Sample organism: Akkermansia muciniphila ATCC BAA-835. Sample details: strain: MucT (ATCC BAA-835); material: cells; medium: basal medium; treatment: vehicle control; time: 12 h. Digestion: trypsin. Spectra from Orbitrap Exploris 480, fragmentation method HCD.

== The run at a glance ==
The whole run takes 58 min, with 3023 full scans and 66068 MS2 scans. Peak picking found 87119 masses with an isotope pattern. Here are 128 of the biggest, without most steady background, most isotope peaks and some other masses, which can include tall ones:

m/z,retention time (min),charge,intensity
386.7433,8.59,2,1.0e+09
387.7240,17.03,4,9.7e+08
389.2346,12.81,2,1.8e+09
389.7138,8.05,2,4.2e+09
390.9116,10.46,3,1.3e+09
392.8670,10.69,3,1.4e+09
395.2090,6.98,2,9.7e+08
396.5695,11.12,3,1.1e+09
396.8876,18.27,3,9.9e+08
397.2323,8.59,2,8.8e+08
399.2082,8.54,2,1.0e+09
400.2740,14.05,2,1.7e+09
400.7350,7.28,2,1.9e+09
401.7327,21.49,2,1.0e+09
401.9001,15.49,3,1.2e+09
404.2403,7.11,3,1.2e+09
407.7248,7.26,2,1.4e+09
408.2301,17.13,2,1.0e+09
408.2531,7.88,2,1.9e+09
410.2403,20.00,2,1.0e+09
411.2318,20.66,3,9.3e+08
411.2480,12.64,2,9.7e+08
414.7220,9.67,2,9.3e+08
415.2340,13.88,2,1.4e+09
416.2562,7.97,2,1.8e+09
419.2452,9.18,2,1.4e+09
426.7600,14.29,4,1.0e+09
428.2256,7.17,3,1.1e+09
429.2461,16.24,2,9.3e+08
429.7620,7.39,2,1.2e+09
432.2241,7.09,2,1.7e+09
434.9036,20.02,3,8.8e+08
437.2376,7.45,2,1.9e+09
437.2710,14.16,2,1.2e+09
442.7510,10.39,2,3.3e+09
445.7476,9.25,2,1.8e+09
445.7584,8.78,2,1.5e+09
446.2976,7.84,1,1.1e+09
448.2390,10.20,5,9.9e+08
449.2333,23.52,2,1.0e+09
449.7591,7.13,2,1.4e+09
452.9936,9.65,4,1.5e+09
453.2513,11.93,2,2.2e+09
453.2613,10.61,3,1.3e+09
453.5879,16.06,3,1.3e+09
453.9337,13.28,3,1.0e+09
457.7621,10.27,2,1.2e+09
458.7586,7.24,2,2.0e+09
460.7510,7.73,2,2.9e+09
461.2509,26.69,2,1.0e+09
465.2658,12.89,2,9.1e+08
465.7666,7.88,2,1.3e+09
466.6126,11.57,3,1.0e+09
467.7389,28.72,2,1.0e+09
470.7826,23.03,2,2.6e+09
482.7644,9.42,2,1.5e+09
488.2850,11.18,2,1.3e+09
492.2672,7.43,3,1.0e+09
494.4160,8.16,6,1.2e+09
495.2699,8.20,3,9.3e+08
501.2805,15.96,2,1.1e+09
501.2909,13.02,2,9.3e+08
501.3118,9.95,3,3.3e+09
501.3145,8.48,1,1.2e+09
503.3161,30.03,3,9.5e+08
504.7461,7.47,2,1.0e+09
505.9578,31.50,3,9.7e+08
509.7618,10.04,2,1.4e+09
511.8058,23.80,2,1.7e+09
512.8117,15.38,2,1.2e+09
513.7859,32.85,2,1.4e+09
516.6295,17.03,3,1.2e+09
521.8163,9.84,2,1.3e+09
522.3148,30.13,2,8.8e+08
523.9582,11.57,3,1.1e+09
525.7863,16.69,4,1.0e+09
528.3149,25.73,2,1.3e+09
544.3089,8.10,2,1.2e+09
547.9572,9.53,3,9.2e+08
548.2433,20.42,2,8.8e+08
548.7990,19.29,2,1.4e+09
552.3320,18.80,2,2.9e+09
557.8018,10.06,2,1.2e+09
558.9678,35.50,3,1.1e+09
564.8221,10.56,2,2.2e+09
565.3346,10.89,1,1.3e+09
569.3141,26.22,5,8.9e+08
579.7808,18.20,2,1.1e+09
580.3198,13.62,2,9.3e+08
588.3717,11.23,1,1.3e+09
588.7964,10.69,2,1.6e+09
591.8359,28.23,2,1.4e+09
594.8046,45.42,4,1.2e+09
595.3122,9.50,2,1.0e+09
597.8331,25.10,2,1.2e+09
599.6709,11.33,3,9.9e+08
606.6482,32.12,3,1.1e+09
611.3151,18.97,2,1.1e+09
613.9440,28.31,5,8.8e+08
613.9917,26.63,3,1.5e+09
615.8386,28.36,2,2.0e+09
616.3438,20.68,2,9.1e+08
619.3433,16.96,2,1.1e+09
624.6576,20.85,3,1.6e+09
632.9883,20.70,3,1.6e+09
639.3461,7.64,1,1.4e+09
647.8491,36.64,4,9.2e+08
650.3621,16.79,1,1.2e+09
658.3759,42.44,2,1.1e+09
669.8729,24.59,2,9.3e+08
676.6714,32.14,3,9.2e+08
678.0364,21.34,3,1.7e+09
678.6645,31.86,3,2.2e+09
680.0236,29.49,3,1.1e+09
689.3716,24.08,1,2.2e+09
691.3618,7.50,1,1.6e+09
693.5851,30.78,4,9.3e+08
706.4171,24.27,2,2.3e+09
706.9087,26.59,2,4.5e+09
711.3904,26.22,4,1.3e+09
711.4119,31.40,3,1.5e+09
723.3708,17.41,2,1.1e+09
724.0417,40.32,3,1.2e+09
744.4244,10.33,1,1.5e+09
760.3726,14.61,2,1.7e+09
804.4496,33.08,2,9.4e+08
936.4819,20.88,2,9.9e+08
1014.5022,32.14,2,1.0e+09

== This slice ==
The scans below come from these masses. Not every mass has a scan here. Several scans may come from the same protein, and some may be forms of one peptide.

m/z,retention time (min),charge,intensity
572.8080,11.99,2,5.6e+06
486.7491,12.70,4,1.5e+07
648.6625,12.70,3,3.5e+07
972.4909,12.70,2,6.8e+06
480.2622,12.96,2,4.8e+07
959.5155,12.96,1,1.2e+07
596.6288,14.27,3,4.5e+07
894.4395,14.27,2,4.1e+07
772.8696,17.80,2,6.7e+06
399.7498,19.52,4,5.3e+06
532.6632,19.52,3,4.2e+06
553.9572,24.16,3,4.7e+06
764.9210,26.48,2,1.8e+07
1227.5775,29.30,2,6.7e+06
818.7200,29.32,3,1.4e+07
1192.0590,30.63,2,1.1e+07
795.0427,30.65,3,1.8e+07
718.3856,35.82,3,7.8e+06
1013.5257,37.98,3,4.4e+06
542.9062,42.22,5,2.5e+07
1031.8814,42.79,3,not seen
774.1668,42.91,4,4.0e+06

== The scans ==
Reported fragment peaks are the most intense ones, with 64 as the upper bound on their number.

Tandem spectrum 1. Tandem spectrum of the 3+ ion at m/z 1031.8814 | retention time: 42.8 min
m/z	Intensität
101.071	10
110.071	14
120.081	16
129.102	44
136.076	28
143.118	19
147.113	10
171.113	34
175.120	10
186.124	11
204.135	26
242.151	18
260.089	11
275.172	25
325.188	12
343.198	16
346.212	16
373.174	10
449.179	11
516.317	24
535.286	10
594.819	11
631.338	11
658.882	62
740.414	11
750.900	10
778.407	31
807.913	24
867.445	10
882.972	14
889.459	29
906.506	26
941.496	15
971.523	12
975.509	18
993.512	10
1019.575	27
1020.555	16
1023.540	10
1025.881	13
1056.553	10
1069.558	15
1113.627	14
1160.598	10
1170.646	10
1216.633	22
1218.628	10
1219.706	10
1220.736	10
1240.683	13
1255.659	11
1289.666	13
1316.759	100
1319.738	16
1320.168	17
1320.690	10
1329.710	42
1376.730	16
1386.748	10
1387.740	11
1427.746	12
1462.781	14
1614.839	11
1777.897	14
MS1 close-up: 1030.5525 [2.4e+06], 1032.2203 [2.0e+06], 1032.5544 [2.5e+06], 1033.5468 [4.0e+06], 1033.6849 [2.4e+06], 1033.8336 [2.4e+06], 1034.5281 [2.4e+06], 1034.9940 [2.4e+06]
Fragment annotation: 147.11 y1, 204.14 y2, 275.17 y3, 346.21 y4, 516.32 y6, 631.34 y7, 778.41 y8, 906.51 y9, 1019.58 y10, 1219.71 y12, 1316.76 y13, 658.88 y13^2, 740.41 y14^2, 882.97 y17^2, 171.11 b2, 242.15 b3, 343.20 b4, 941.50 b9, 1069.56 b10, 535.29 b10^2, 1216.63 b11, 1329.71 b12, 1386.75 b13, 750.90 b14^2, 1614.84 b15, 807.91 b15^2, 1777.90 b16, 889.46 b16^2, 1289.67 b23^2, 129.10 y1-H2O, 186.12 y2-H2O, 1462.78 y14-NH3, 325.19 b4-H2O, 143.12 a2, 1025.88 precursor-H2O^3, 449.18 int(GNNY), 101.07 imm. Q, 120.08 imm. F, 136.08 imm. Y, 1387.74 b13 M+1
Matches:
1) VAATLEEARQFIGNNYPTVLKFDGLAAGK - 0.99
Protein: Phosphoribosylamine--glycine ligase (purD, B2UN65)

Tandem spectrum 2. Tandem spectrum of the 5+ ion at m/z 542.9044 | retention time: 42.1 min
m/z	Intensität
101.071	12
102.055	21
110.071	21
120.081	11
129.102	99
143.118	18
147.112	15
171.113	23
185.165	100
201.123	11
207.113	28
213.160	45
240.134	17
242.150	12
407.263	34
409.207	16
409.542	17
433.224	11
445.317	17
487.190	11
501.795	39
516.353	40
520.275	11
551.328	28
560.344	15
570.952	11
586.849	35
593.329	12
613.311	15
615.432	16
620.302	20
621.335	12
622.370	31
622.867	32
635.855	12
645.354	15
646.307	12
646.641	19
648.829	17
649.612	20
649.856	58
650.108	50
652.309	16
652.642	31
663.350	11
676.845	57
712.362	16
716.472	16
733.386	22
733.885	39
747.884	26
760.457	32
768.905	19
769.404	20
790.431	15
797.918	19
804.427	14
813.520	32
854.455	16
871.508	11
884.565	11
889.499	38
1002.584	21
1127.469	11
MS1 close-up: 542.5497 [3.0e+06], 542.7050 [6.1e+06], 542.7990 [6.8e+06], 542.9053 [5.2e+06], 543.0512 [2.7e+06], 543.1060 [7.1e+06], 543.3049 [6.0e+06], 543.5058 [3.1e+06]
Fragment annotation: 147.11 y1, 445.32 y4, 516.35 y5, 716.47 y7, 813.52 y8, 407.26 y8^2, 884.57 y9, 790.43 y21^3, 213.16 b2, 129.10 y1-H2O, 185.17 a2, 242.15 int(AGL), 487.19 int(EPEM), 102.06 imm. E
Matches:
1) LVEPEMMERIEKEIVAPTVAGLKK - 0.90
Protein: Phosphoribosylamine--glycine ligase (purD, B2UN65)

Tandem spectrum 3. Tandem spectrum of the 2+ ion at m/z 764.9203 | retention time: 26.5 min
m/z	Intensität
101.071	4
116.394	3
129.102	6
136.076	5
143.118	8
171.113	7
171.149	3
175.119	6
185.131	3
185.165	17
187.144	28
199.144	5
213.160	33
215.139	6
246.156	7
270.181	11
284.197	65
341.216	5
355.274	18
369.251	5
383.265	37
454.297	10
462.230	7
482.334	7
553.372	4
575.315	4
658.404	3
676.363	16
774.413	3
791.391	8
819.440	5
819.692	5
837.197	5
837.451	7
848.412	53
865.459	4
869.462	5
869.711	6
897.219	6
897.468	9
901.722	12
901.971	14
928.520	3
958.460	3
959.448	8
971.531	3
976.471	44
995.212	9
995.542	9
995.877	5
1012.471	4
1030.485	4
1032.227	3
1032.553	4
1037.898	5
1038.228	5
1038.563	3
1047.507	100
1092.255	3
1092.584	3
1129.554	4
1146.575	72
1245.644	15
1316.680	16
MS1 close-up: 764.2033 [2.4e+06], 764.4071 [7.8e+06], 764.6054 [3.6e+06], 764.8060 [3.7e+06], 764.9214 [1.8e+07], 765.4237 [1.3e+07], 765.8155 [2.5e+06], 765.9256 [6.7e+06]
Fragment annotation: 175.12 y1, 246.16 y2, 462.23 y4, 575.32 y5, 676.36 y6, 791.39 y7, 848.41 y8, 976.47 y9, 1047.51 y10, 1146.58 y11, 1245.64 y12, 1316.68 y13, 213.16 b2, 284.20 b3, 383.27 b4, 482.33 b5, 553.37 b6, 958.46 y9-H2O, 959.45 y9-NH3, 1030.49 y10-NH3, 1129.55 y11-NH3, 185.17 a2, 143.12 int(AV-CO), 171.11 int(AV), 171.15 int(VV-CO), 187.14 int(TL-CO), 199.14 int(VV), 215.14 int(TL), 270.18 int(AVV), 341.22 int(AVVA), 101.07 imm. Q
Matches:
1) VLAVVAQGDTLSEAR - 0.99
Protein: Phosphoribosylamine--glycine ligase (purD, B2UN65)

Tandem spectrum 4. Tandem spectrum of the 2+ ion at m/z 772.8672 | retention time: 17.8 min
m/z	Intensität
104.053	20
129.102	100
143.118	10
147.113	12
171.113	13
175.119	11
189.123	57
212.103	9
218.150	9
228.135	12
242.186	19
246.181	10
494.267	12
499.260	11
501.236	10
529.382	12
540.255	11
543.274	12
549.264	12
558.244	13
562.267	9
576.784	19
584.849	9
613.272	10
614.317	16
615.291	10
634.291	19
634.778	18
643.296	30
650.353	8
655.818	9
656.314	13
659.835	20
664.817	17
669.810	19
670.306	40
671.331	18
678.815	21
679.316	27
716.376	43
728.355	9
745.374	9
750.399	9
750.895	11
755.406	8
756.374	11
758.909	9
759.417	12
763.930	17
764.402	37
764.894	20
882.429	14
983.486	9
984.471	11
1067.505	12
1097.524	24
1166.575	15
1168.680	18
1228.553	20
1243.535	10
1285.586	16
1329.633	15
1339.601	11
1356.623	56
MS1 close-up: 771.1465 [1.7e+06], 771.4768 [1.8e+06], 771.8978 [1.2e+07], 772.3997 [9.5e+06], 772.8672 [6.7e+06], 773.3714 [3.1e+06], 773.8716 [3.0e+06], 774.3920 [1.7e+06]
Fragment annotation: 189.12 y2, 562.27 y7, 242.19 b2, 543.27 b5, 614.32 b6, 671.33 b7, 882.43 b9, 983.49 b10, 1097.52 b12, 549.26 b12^2, 1228.55 b13, 1285.59 b14, 643.30 b14^2, 1356.62 b15, 678.82 b15^2, 728.36 b16^2, 171.11 y2-H2O, 540.26 b12-H2O^2, 634.29 b14-H2O^2, 634.78 b14-NH3^2, 1339.60 b15-NH3, 669.81 b15-H2O^2, 670.31 b15-NH3^2, 212.10 int(PN), 228.14 int(GAV), 104.05 imm. M, 679.32 b15^2 M+1
Matches:
1) LKEGDAGPNTGGMGAVA - 0.90
Protein: Phosphoribosylamine--glycine ligase (purD, B2UN65)

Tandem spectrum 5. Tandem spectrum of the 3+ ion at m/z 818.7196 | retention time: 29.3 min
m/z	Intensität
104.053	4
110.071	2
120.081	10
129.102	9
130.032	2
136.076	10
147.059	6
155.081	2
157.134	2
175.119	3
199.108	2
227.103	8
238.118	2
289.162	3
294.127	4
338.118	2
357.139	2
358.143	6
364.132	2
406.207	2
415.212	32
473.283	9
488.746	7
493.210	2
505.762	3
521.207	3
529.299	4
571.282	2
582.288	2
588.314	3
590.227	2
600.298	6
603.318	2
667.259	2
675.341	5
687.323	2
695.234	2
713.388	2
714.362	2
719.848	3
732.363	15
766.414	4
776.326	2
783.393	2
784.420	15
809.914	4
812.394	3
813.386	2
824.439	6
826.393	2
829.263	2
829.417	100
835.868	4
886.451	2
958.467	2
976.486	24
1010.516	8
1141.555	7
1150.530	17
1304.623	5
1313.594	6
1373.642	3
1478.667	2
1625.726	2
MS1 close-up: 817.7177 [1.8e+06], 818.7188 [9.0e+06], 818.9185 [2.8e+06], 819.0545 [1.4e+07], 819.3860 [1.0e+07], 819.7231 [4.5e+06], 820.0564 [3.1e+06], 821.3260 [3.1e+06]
Fragment annotation: 175.12 y1, 289.16 y2, 473.28 y4, 588.31 y5, 675.34 y6, 732.36 y7, 829.42 y8, 415.21 y8^2, 976.49 y9, 488.75 y9^2, 1150.53 y10, 1313.59 y11, 835.87 y14^2, 529.30 b5, 713.39 b7, 784.42 b8, 1010.52 b10, 505.76 b10^2, 1141.56 b11, 571.28 b11^2, 1304.62 b12, 1478.67 b13, 1625.73 b14, 812.39 y8-NH3, 406.21 y8-H2O^2, 958.47 y9-H2O, 766.41 b8-H2O, 157.13 a2, 155.08 int(PG), 199.11 int(PE-CO), 227.10 int(PE), 338.12 int(YC[Propionamide]), 357.14 int(PGSD), 358.14 int(PEM), 521.21 int(PEMY), 104.05 imm. M, 120.08 imm. F, 136.08 imm. Y
Matches:
1) ALKESPSAPEMYC[Propionamide]FPGSDAINR - 0.90
Protein: Phosphoribosylamine--glycine ligase (purD, B2UN65)

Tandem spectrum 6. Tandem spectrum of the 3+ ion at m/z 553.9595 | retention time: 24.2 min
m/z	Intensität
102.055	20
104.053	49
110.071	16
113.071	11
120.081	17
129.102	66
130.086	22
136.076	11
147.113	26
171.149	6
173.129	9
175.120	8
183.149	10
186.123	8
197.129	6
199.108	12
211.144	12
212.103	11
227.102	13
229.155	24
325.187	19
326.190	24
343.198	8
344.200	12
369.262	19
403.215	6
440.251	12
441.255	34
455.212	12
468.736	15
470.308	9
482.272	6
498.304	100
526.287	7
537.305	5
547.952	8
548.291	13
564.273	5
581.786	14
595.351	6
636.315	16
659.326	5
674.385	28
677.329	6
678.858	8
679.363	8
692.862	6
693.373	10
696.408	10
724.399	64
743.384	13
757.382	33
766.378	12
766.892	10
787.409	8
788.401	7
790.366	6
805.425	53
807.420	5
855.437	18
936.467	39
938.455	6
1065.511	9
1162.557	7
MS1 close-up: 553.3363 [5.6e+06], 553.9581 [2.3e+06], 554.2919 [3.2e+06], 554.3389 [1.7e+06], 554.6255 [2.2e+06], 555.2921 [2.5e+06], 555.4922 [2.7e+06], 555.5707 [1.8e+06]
Fragment annotation: 147.11 y1, 674.39 y5, 805.43 y6, 403.22 y6^2, 936.47 y7, 468.74 y7^2, 1065.51 y8, 1162.56 y9, 581.79 y9^2, 369.26 b3, 498.30 b4, 595.35 b5, 724.40 b6, 855.44 b7, 636.32 b10^2, 692.86 b11^2, 757.38 b12^2, 129.10 y1-H2O, 130.09 y1-NH3, 787.41 y6-H2O, 788.40 y6-NH3, 743.38 y12-H2O^2, 470.31 a4, 696.41 a6, 547.95 precursor-H2O^3, 199.11 int(EP-CO), 227.10 int(EP), 455.21 int(VEPE), 102.06 imm. E, 104.05 imm. M, 548.29 precursor-H2O^3 M+1
Matches:
1) RLVEPEMMERIEK - 0.99
Protein: Phosphoribosylamine--glycine ligase (purD, B2UN65)

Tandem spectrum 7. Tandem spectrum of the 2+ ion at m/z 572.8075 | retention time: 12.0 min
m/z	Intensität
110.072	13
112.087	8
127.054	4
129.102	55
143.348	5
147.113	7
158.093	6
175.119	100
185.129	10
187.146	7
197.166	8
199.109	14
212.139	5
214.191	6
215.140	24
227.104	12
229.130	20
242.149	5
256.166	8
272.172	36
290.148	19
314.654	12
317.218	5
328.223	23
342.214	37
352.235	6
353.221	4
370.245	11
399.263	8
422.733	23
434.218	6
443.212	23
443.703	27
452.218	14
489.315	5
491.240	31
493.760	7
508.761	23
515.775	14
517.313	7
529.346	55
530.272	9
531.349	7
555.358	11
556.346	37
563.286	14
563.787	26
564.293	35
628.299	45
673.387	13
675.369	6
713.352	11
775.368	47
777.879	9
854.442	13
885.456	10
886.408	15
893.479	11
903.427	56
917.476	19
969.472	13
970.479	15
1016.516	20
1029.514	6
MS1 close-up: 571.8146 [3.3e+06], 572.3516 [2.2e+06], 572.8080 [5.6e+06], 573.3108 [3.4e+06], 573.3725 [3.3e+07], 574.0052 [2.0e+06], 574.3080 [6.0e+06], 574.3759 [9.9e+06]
Fragment annotation: 175.12 y1, 434.22 y3, 491.24 y4, 628.30 y5, 314.65 y5^2, 775.37 y6, 903.43 y7, 452.22 y7^2, 1016.52 y8, 508.76 y8^2, 370.25 b3, 517.31 b4, 158.09 y1-NH3, 443.70 y7-NH3^2, 352.24 b3-H2O, 353.22 b3-NH3, 214.19 a2, 489.32 a4, 564.29 precursor-NH3^2, 242.15 int(IQ), 110.07 imm. H, 112.09 imm. R-NH3
Matches:
1) KIQFHGMQR - 0.99
Protein: Phosphoribosylamine--glycine ligase (purD, B2UN65)

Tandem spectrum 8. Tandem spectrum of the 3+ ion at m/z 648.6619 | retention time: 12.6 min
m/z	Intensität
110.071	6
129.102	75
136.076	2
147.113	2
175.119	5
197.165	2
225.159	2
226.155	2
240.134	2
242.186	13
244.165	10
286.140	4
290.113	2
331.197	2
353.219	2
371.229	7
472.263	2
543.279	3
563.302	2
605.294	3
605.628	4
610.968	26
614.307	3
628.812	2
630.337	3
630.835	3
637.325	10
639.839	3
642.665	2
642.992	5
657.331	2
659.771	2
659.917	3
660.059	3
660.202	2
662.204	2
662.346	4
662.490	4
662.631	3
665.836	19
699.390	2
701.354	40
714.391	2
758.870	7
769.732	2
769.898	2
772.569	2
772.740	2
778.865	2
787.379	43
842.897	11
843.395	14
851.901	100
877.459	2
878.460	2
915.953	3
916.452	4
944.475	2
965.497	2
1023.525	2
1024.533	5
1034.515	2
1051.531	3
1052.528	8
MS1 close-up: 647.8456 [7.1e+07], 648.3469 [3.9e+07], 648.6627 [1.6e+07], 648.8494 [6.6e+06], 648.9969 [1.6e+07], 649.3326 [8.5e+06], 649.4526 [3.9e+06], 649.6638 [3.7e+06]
Fragment annotation: 175.12 y1, 637.33 y13^2, 665.84 y14^2, 701.35 y15^2, 758.87 y16^2, 787.38 y17^2, 851.90 y18^2, 915.95 y19^2, 610.97 y19^3, 242.19 b2, 371.23 b3, 543.28 b5, 472.26 y4-NH3, 699.39 y7-NH3, 944.48 y10-NH3, 628.81 y13-NH3^2, 778.87 y17-NH3^2, 842.90 y18-H2O^2, 843.40 y18-NH3^2, 225.16 b2-NH3, 353.22 b3-H2O, 642.67 precursor-H2O^3, 642.99 precursor-NH3^3, 916.45 y19^2 M+1
Matches:
1) LKEGDAGPNTGGMGAVASRR - 0.90
Protein: Phosphoribosylamine--glycine ligase (purD, B2UN65)

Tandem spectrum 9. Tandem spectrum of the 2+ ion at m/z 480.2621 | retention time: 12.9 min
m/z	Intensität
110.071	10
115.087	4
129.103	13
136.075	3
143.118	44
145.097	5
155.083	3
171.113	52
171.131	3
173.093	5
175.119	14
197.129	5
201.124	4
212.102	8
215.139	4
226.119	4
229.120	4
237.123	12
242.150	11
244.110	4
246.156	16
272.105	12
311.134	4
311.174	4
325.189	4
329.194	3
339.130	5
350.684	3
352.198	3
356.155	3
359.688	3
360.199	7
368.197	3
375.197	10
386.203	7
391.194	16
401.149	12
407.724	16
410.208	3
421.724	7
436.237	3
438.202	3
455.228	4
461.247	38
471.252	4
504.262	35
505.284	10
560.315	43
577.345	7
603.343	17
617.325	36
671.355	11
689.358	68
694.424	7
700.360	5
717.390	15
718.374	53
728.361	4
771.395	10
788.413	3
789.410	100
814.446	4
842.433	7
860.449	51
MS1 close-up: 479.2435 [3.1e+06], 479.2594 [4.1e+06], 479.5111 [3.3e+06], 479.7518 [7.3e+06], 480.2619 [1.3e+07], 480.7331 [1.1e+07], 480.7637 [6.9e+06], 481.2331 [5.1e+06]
Fragment annotation: 175.12 y1, 246.16 y2, 375.20 y3, 617.33 y5, 718.37 y6, 359.69 y6^2, 789.41 y7, 860.45 y8, 171.11 b2, 242.15 b3, 244.11 y4-NH3^2, 700.36 y6-H2O, 350.68 y6-H2O^2, 771.40 y7-H2O, 386.20 y7-H2O^2, 842.43 y8-H2O, 421.72 y8-H2O^2, 325.19 b4-H2O, 143.12 a2, 471.25 precursor-H2O^2, 145.10 int(AT-CO), 155.08 int(AT-H2O), 173.09 int(AT), 197.13 int(TL-H2O), 215.14 int(TL)
Matches:
1) VAATLEEAR - 0.99
Protein: Phosphoribosylamine--glycine ligase (purD, B2UN65)

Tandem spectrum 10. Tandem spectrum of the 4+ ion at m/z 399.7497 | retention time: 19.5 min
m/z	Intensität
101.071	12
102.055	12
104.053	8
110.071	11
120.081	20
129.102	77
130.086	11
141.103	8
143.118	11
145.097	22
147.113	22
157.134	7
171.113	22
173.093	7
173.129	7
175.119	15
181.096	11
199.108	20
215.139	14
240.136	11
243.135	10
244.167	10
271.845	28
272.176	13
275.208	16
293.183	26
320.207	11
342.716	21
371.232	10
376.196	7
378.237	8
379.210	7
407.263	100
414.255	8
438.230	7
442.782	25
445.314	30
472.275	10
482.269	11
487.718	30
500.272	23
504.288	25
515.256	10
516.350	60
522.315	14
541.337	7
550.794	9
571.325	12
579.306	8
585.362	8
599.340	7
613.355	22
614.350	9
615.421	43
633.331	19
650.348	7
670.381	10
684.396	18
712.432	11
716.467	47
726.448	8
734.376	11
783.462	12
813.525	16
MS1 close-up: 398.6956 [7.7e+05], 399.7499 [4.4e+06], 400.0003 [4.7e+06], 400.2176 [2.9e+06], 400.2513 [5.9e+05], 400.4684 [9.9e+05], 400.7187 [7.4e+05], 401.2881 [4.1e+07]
Against scan 2, the neutral mass is about 1114.52 Da lighter. Recurring here: that scan's y1, y4, y5, y7, y8 and y8^2.
Fragment annotation: 147.11 y1, 275.21 y2, 445.31 y4, 516.35 y5, 615.42 y6, 716.47 y7, 813.53 y8, 407.26 y8^2, 271.85 y8^3, 442.78 y9^2, 243.14 b2, 371.23 b3, 500.27 b4, 613.36 b5, 783.46 b7, 129.10 y1-H2O, 130.09 y1-NH3, 215.14 a2, 472.28 a4, 585.36 a5, 143.12 int(VA-CO), 171.11 int(VA), 181.10 int(PT-H2O), 199.11 int(PT), 102.06 imm. E
Matches:
1) IEKEIVAPTVAGLKK - 0.99
Protein: Phosphoribosylamine--glycine ligase (purD, B2UN65)

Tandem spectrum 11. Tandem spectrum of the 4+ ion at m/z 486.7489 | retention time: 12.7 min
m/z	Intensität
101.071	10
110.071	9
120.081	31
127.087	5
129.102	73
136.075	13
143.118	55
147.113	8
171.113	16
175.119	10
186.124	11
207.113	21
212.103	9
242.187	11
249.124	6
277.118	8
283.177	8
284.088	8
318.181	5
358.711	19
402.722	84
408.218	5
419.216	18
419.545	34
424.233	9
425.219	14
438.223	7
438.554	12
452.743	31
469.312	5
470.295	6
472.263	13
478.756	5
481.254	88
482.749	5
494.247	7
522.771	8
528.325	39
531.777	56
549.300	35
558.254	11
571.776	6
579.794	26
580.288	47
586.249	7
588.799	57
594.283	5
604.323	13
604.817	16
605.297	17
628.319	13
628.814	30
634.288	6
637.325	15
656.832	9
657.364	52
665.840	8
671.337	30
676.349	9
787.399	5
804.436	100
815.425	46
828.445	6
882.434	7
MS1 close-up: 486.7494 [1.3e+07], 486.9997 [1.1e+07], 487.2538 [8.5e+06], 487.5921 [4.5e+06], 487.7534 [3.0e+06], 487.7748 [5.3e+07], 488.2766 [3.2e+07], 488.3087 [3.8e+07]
The same neutral mass as scan 8, in a different charge state and at about the same time. Shared peaks include that scan's b2, y1, y13^2 and y14^2.
Fragment annotation: 175.12 y1, 358.71 y7^2, 424.23 y8^2, 452.74 y9^2, 481.25 y10^2, 531.78 y11^2, 588.80 y12^2, 637.33 y13^2, 425.22 y13^3, 665.84 y14^2, 242.19 b2, 671.34 b7, 882.43 b9, 472.26 y4-NH3, 522.77 y11-H2O^2, 579.79 y12-H2O^2, 580.29 y12-NH3^2, 628.32 y13-H2O^2, 628.81 y13-NH3^2, 656.83 y14-H2O^2, 634.29 b14-H2O^2
Matches:
1) LKEGDAGPNTGGMGAVASRR - 0.99
Protein: Phosphoribosylamine--glycine ligase (purD, B2UN65)

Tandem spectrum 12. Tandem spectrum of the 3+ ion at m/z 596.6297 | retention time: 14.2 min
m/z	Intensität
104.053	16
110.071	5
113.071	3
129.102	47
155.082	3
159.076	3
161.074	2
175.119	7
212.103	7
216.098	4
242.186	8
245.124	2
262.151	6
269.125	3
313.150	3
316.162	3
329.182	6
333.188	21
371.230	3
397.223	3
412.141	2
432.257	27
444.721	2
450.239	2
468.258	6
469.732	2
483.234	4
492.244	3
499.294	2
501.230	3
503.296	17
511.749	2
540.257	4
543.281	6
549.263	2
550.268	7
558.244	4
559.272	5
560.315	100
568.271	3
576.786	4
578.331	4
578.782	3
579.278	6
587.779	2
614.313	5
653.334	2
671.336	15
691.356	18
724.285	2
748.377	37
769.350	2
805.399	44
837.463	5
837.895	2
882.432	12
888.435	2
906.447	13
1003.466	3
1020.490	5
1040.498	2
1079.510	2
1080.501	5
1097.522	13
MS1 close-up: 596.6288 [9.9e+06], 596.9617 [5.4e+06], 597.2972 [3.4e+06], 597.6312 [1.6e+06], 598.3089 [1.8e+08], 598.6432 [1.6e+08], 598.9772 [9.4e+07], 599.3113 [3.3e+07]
Against scan 8, this peptide measures about 156.10 Da lighter. Recurring here: that scan's b2, b3, b5 and y1. Shifted by that mass, divided by the ion's charge: that scan's y13^2 to 559.27 (y12^2 here), y19^2 to 837.90 (y18^2 here).
Fragment annotation: 175.12 y1, 262.15 y2, 333.19 y3, 432.26 y4, 503.30 y5, 560.32 y6, 691.36 y7, 748.38 y8, 805.40 y9, 906.45 y10, 1020.49 y11, 559.27 y12^2, 837.90 y18^2, 242.19 b2, 371.23 b3, 543.28 b5, 614.31 b6, 671.34 b7, 882.43 b9, 492.24 b10^2, 1040.50 b11, 1097.52 b12, 549.26 b12^2, 245.12 y2-NH3, 316.16 y3-NH3, 888.44 y10-H2O, 444.72 y10-H2O^2, 1003.47 y11-NH3, 550.27 y12-H2O^2, 578.78 y13-H2O^2, 579.28 y13-NH3^2, 483.23 b10-H2O^2, 511.75 b11-H2O^2, 1079.51 b12-H2O, 1080.50 b12-NH3, 540.26 b12-H2O^2, 155.08 int(GP), 159.08 int(TG), 212.10 int(PN), 216.10 int(NT), 269.13 int(GPN), 313.15 int(PNT), 329.18 int(AVAS), 104.05 imm. M
Matches:
1) LKEGDAGPNTGGMGAVASR - 0.99
Protein: Phosphoribosylamine--glycine ligase (purD, B2UN65)

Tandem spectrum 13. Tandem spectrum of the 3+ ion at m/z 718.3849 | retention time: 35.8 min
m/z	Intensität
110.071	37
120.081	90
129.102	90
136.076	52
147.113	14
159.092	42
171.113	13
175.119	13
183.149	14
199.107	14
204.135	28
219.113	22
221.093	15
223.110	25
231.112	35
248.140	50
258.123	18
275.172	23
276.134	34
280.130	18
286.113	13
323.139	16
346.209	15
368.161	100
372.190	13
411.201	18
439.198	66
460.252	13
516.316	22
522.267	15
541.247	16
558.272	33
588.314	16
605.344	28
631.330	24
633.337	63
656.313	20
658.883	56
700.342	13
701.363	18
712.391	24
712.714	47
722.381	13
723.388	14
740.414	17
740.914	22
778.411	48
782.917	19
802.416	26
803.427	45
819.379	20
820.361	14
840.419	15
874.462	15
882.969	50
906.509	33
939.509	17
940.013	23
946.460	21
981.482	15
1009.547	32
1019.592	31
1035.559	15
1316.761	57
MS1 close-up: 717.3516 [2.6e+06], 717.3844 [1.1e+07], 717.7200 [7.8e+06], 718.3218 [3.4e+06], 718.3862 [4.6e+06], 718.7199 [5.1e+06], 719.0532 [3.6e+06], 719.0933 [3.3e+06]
Compared with scan 1, the neutral mass is about 940.49 Da lighter. The peaks in common include that scan's y6, y8, y9, y10, y13, y13^2, y14^2 and y17^2.
Fragment annotation: 147.11 y1, 204.14 y2, 275.17 y3, 346.21 y4, 516.32 y6, 778.41 y8, 906.51 y9, 1019.59 y10, 1316.76 y13, 658.88 y13^2, 740.41 y14^2, 882.97 y17^2, 939.51 y18^2, 276.13 b2, 129.10 y1-H2O, 874.46 y17-NH3^2, 258.12 b2-H2O, 372.19 b3-NH3, 656.31 b6-H2O, 819.38 b7-H2O, 820.36 b7-NH3, 248.14 a2, 712.71 precursor-NH3^3, 171.11 int(IG), 199.11 int(PT), 286.11 int(GNN), 120.08 imm. F, 136.08 imm. Y, 740.91 y14^2 M+1, 940.01 y18^2 M+1
Matches:
1) QFIGNNYPTVLKFDGLAAGK - 0.99
Protein: Phosphoribosylamine--glycine ligase (purD, B2UN65)

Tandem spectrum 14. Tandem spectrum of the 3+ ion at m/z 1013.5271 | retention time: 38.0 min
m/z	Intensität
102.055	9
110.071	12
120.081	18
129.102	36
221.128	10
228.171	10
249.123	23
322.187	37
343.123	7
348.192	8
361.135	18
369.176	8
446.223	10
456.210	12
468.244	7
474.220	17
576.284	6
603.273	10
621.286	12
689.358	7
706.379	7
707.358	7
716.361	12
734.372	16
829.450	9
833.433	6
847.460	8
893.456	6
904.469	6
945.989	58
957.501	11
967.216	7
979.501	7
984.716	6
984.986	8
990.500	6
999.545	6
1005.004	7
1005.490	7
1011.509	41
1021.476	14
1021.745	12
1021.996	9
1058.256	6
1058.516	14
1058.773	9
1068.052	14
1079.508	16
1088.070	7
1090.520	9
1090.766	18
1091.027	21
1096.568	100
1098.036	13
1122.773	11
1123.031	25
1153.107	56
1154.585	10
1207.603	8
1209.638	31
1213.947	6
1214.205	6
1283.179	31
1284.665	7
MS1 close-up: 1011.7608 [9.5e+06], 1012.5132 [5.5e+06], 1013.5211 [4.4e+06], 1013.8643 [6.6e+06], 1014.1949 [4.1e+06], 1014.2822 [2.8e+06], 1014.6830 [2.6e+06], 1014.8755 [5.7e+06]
Fragment annotation: 322.19 y2, 707.36 y6, 893.46 y8, 1079.51 y10, 1207.60 y11, 833.43 y16^2, 945.99 y18^2, 1011.51 y19^2, 1068.05 y20^2, 1096.57 y21^2, 1153.11 y22^2, 1209.64 y23^2, 1283.18 y24^2, 361.14 b4, 474.22 b5, 621.29 b6, 734.37 b7, 847.46 b8, 904.47 b9, 343.12 b4-H2O, 456.21 b5-H2O, 603.27 b6-H2O, 716.36 b7-H2O, 829.45 b8-H2O, 999.55 b10-H2O, 446.22 a5, 706.38 a7, 228.17 int(VK), 102.06 imm. E, 120.08 imm. F
Matches:
1) GTSDIFLLGIMPQGSSVKKGESVAQADFR - 0.99
Protein: HlyD family efflux transporter periplasmic adaptor subunit (Amuc_0694, B2UPZ6)

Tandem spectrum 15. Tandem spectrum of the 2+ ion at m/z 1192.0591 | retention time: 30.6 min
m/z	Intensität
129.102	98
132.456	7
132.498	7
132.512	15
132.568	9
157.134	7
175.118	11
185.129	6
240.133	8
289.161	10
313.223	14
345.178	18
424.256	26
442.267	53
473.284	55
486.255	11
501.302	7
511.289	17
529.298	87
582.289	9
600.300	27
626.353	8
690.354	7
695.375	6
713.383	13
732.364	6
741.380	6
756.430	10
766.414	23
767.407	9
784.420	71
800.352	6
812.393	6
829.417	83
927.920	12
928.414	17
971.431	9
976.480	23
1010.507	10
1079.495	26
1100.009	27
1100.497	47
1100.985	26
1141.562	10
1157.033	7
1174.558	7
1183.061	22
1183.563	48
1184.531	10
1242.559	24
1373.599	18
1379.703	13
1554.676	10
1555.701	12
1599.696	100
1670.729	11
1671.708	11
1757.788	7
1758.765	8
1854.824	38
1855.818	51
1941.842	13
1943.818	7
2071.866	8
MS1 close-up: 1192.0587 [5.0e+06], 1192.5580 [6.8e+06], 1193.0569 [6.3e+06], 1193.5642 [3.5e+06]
Against scan 5, this peptide measures about 71.03 Da lighter. The peaks in common include scan 5's b10, b11, y1, y2, y4, y7, y8 and y9. Moved by the same mass, divided by the ion's charge: that scan's y10 to 1079.50, y11 to 1242.56, y14^2 to 800.35.
Fragment annotation: 175.12 y1, 289.16 y2, 473.28 y4, 732.36 y7, 829.42 y8, 976.48 y9, 1079.50 y10, 1242.56 y11, 1373.60 y12, 1599.70 y14, 800.35 y14^2, 1670.73 y15, 1757.79 y16, 1854.82 y17, 927.92 y17^2, 1941.84 y18, 971.43 y18^2, 1100.01 y20^2, 185.13 b2, 313.22 b3, 442.27 b4, 529.30 b5, 626.35 b6, 713.38 b7, 784.42 b8, 1010.51 b10, 1141.56 b11, 812.39 y8-NH3, 424.26 b4-H2O, 511.29 b5-H2O, 695.38 b7-H2O, 766.41 b8-H2O, 157.13 a2, 501.30 a5, 756.43 a8, 1183.06 precursor-H2O^2, 345.18 int(KES), 1183.56 precursor-H2O^2 M+1, 1855.82 y17 M+1
Matches:
1) ALKESPSAPEMYCFPGSDAINR - 0.99
Protein: Phosphoribosylamine--glycine ligase (purD, B2UN65)

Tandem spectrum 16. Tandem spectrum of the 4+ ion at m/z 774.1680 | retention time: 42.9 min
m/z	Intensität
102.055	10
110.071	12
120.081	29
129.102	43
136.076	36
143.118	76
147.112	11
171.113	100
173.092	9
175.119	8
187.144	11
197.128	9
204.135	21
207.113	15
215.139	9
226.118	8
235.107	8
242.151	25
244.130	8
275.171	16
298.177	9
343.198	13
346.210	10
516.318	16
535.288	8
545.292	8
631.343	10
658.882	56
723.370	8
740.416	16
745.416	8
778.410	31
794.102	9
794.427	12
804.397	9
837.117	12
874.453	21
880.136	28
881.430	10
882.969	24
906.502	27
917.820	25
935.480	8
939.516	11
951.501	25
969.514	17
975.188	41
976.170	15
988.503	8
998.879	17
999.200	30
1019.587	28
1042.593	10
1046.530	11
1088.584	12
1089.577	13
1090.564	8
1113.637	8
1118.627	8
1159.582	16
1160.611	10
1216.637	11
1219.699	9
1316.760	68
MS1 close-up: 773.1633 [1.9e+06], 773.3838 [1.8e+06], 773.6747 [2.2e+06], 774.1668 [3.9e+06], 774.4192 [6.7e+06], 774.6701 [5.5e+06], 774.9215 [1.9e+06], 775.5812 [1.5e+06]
The same neutral mass as scan 1, in a different charge state and at about the same time. Recurring here: that scan's y8, y9, y10, y12, y13, y13^2, y14^2 and y17^2.
Fragment annotation: 147.11 y1, 204.14 y2, 275.17 y3, 346.21 y4, 516.32 y6, 631.34 y7, 778.41 y8, 906.50 y9, 1019.59 y10, 1219.70 y12, 1316.76 y13, 658.88 y13^2, 740.42 y14^2, 882.97 y17^2, 939.52 y18^2, 794.10 y22^3, 837.12 y23^3, 880.14 y24^3, 917.82 y25^3, 951.50 y26^3, 975.19 y27^3, 998.88 y28^3, 171.11 b2, 242.15 b3, 343.20 b4, 535.29 b10^2, 1216.64 b11, 988.50 b18^2, 129.10 y1-H2O, 874.45 y17-NH3^2, 143.12 a2, 173.09 int(AT), 187.14 int(TL-CO), 197.13 int(TL-H2O), 215.14 int(TL), 226.12 int(AAT-H2O), 244.13 int(AAT), 298.18 int(PTV), 102.06 imm. E, 120.08 imm. F, 136.08 imm. Y
Matches:
1) VAATLEEARQFIGNNYPTVLKFDGLAAGK - 0.99
Protein: Phosphoribosylamine--glycine ligase (purD, B2UN65)

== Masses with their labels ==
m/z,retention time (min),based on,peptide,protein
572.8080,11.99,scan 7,KIQFHGMQR,purD
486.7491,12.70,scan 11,LKEGDAGPNTGGMGAVASRR,purD
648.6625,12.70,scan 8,LKEGDAGPNTGGMGAVASRR,purD
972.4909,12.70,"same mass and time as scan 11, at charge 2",LKEGDAGPNTGGMGAVASRR,purD
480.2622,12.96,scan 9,VAATLEEAR,purD
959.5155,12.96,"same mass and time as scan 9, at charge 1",VAATLEEAR,purD
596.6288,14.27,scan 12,LKEGDAGPNTGGMGAVASR,purD
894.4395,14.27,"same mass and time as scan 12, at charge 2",LKEGDAGPNTGGMGAVASR,purD
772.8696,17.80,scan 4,LKEGDAGPNTGGMGAVA,purD
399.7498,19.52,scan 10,IEKEIVAPTVAGLKK,purD
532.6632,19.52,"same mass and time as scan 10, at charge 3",IEKEIVAPTVAGLKK,purD
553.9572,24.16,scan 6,RLVEPEMMERIEK,purD
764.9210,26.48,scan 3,VLAVVAQGDTLSEAR,purD
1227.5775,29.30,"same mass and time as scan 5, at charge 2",ALKESPSAPEMYC[Propionamide]FPGSDAINR,purD
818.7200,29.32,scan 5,ALKESPSAPEMYC[Propionamide]FPGSDAINR,purD
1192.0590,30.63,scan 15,ALKESPSAPEMYCFPGSDAINR,purD
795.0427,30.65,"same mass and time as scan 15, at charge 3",ALKESPSAPEMYCFPGSDAINR,purD
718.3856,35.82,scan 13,QFIGNNYPTVLKFDGLAAGK,purD
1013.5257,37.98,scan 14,GTSDIFLLGIMPQGSSVKKGESVAQADFR,HlyD family efflux transporter periplasmic adaptor subunit (B2UPZ6)
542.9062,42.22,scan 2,LVEPEMMERIEKEIVAPTVAGLKK,purD
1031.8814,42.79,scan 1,VAATLEEARQFIGNNYPTVLKFDGLAAGK,purD
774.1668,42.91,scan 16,VAATLEEARQFIGNNYPTVLKFDGLAAGK,purD

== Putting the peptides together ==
- Scans 1, 2, 3, 4, 5, 6, 7, 8, 9, 10, 11, 12, 13, 15 and 16: 12 peptides of Phosphoribosylamine--glycine ligase (purD, B2UN65). These scans cover residues 18-39, 122-150, 213-256, 377-391 and 400-408 of its 418 residues.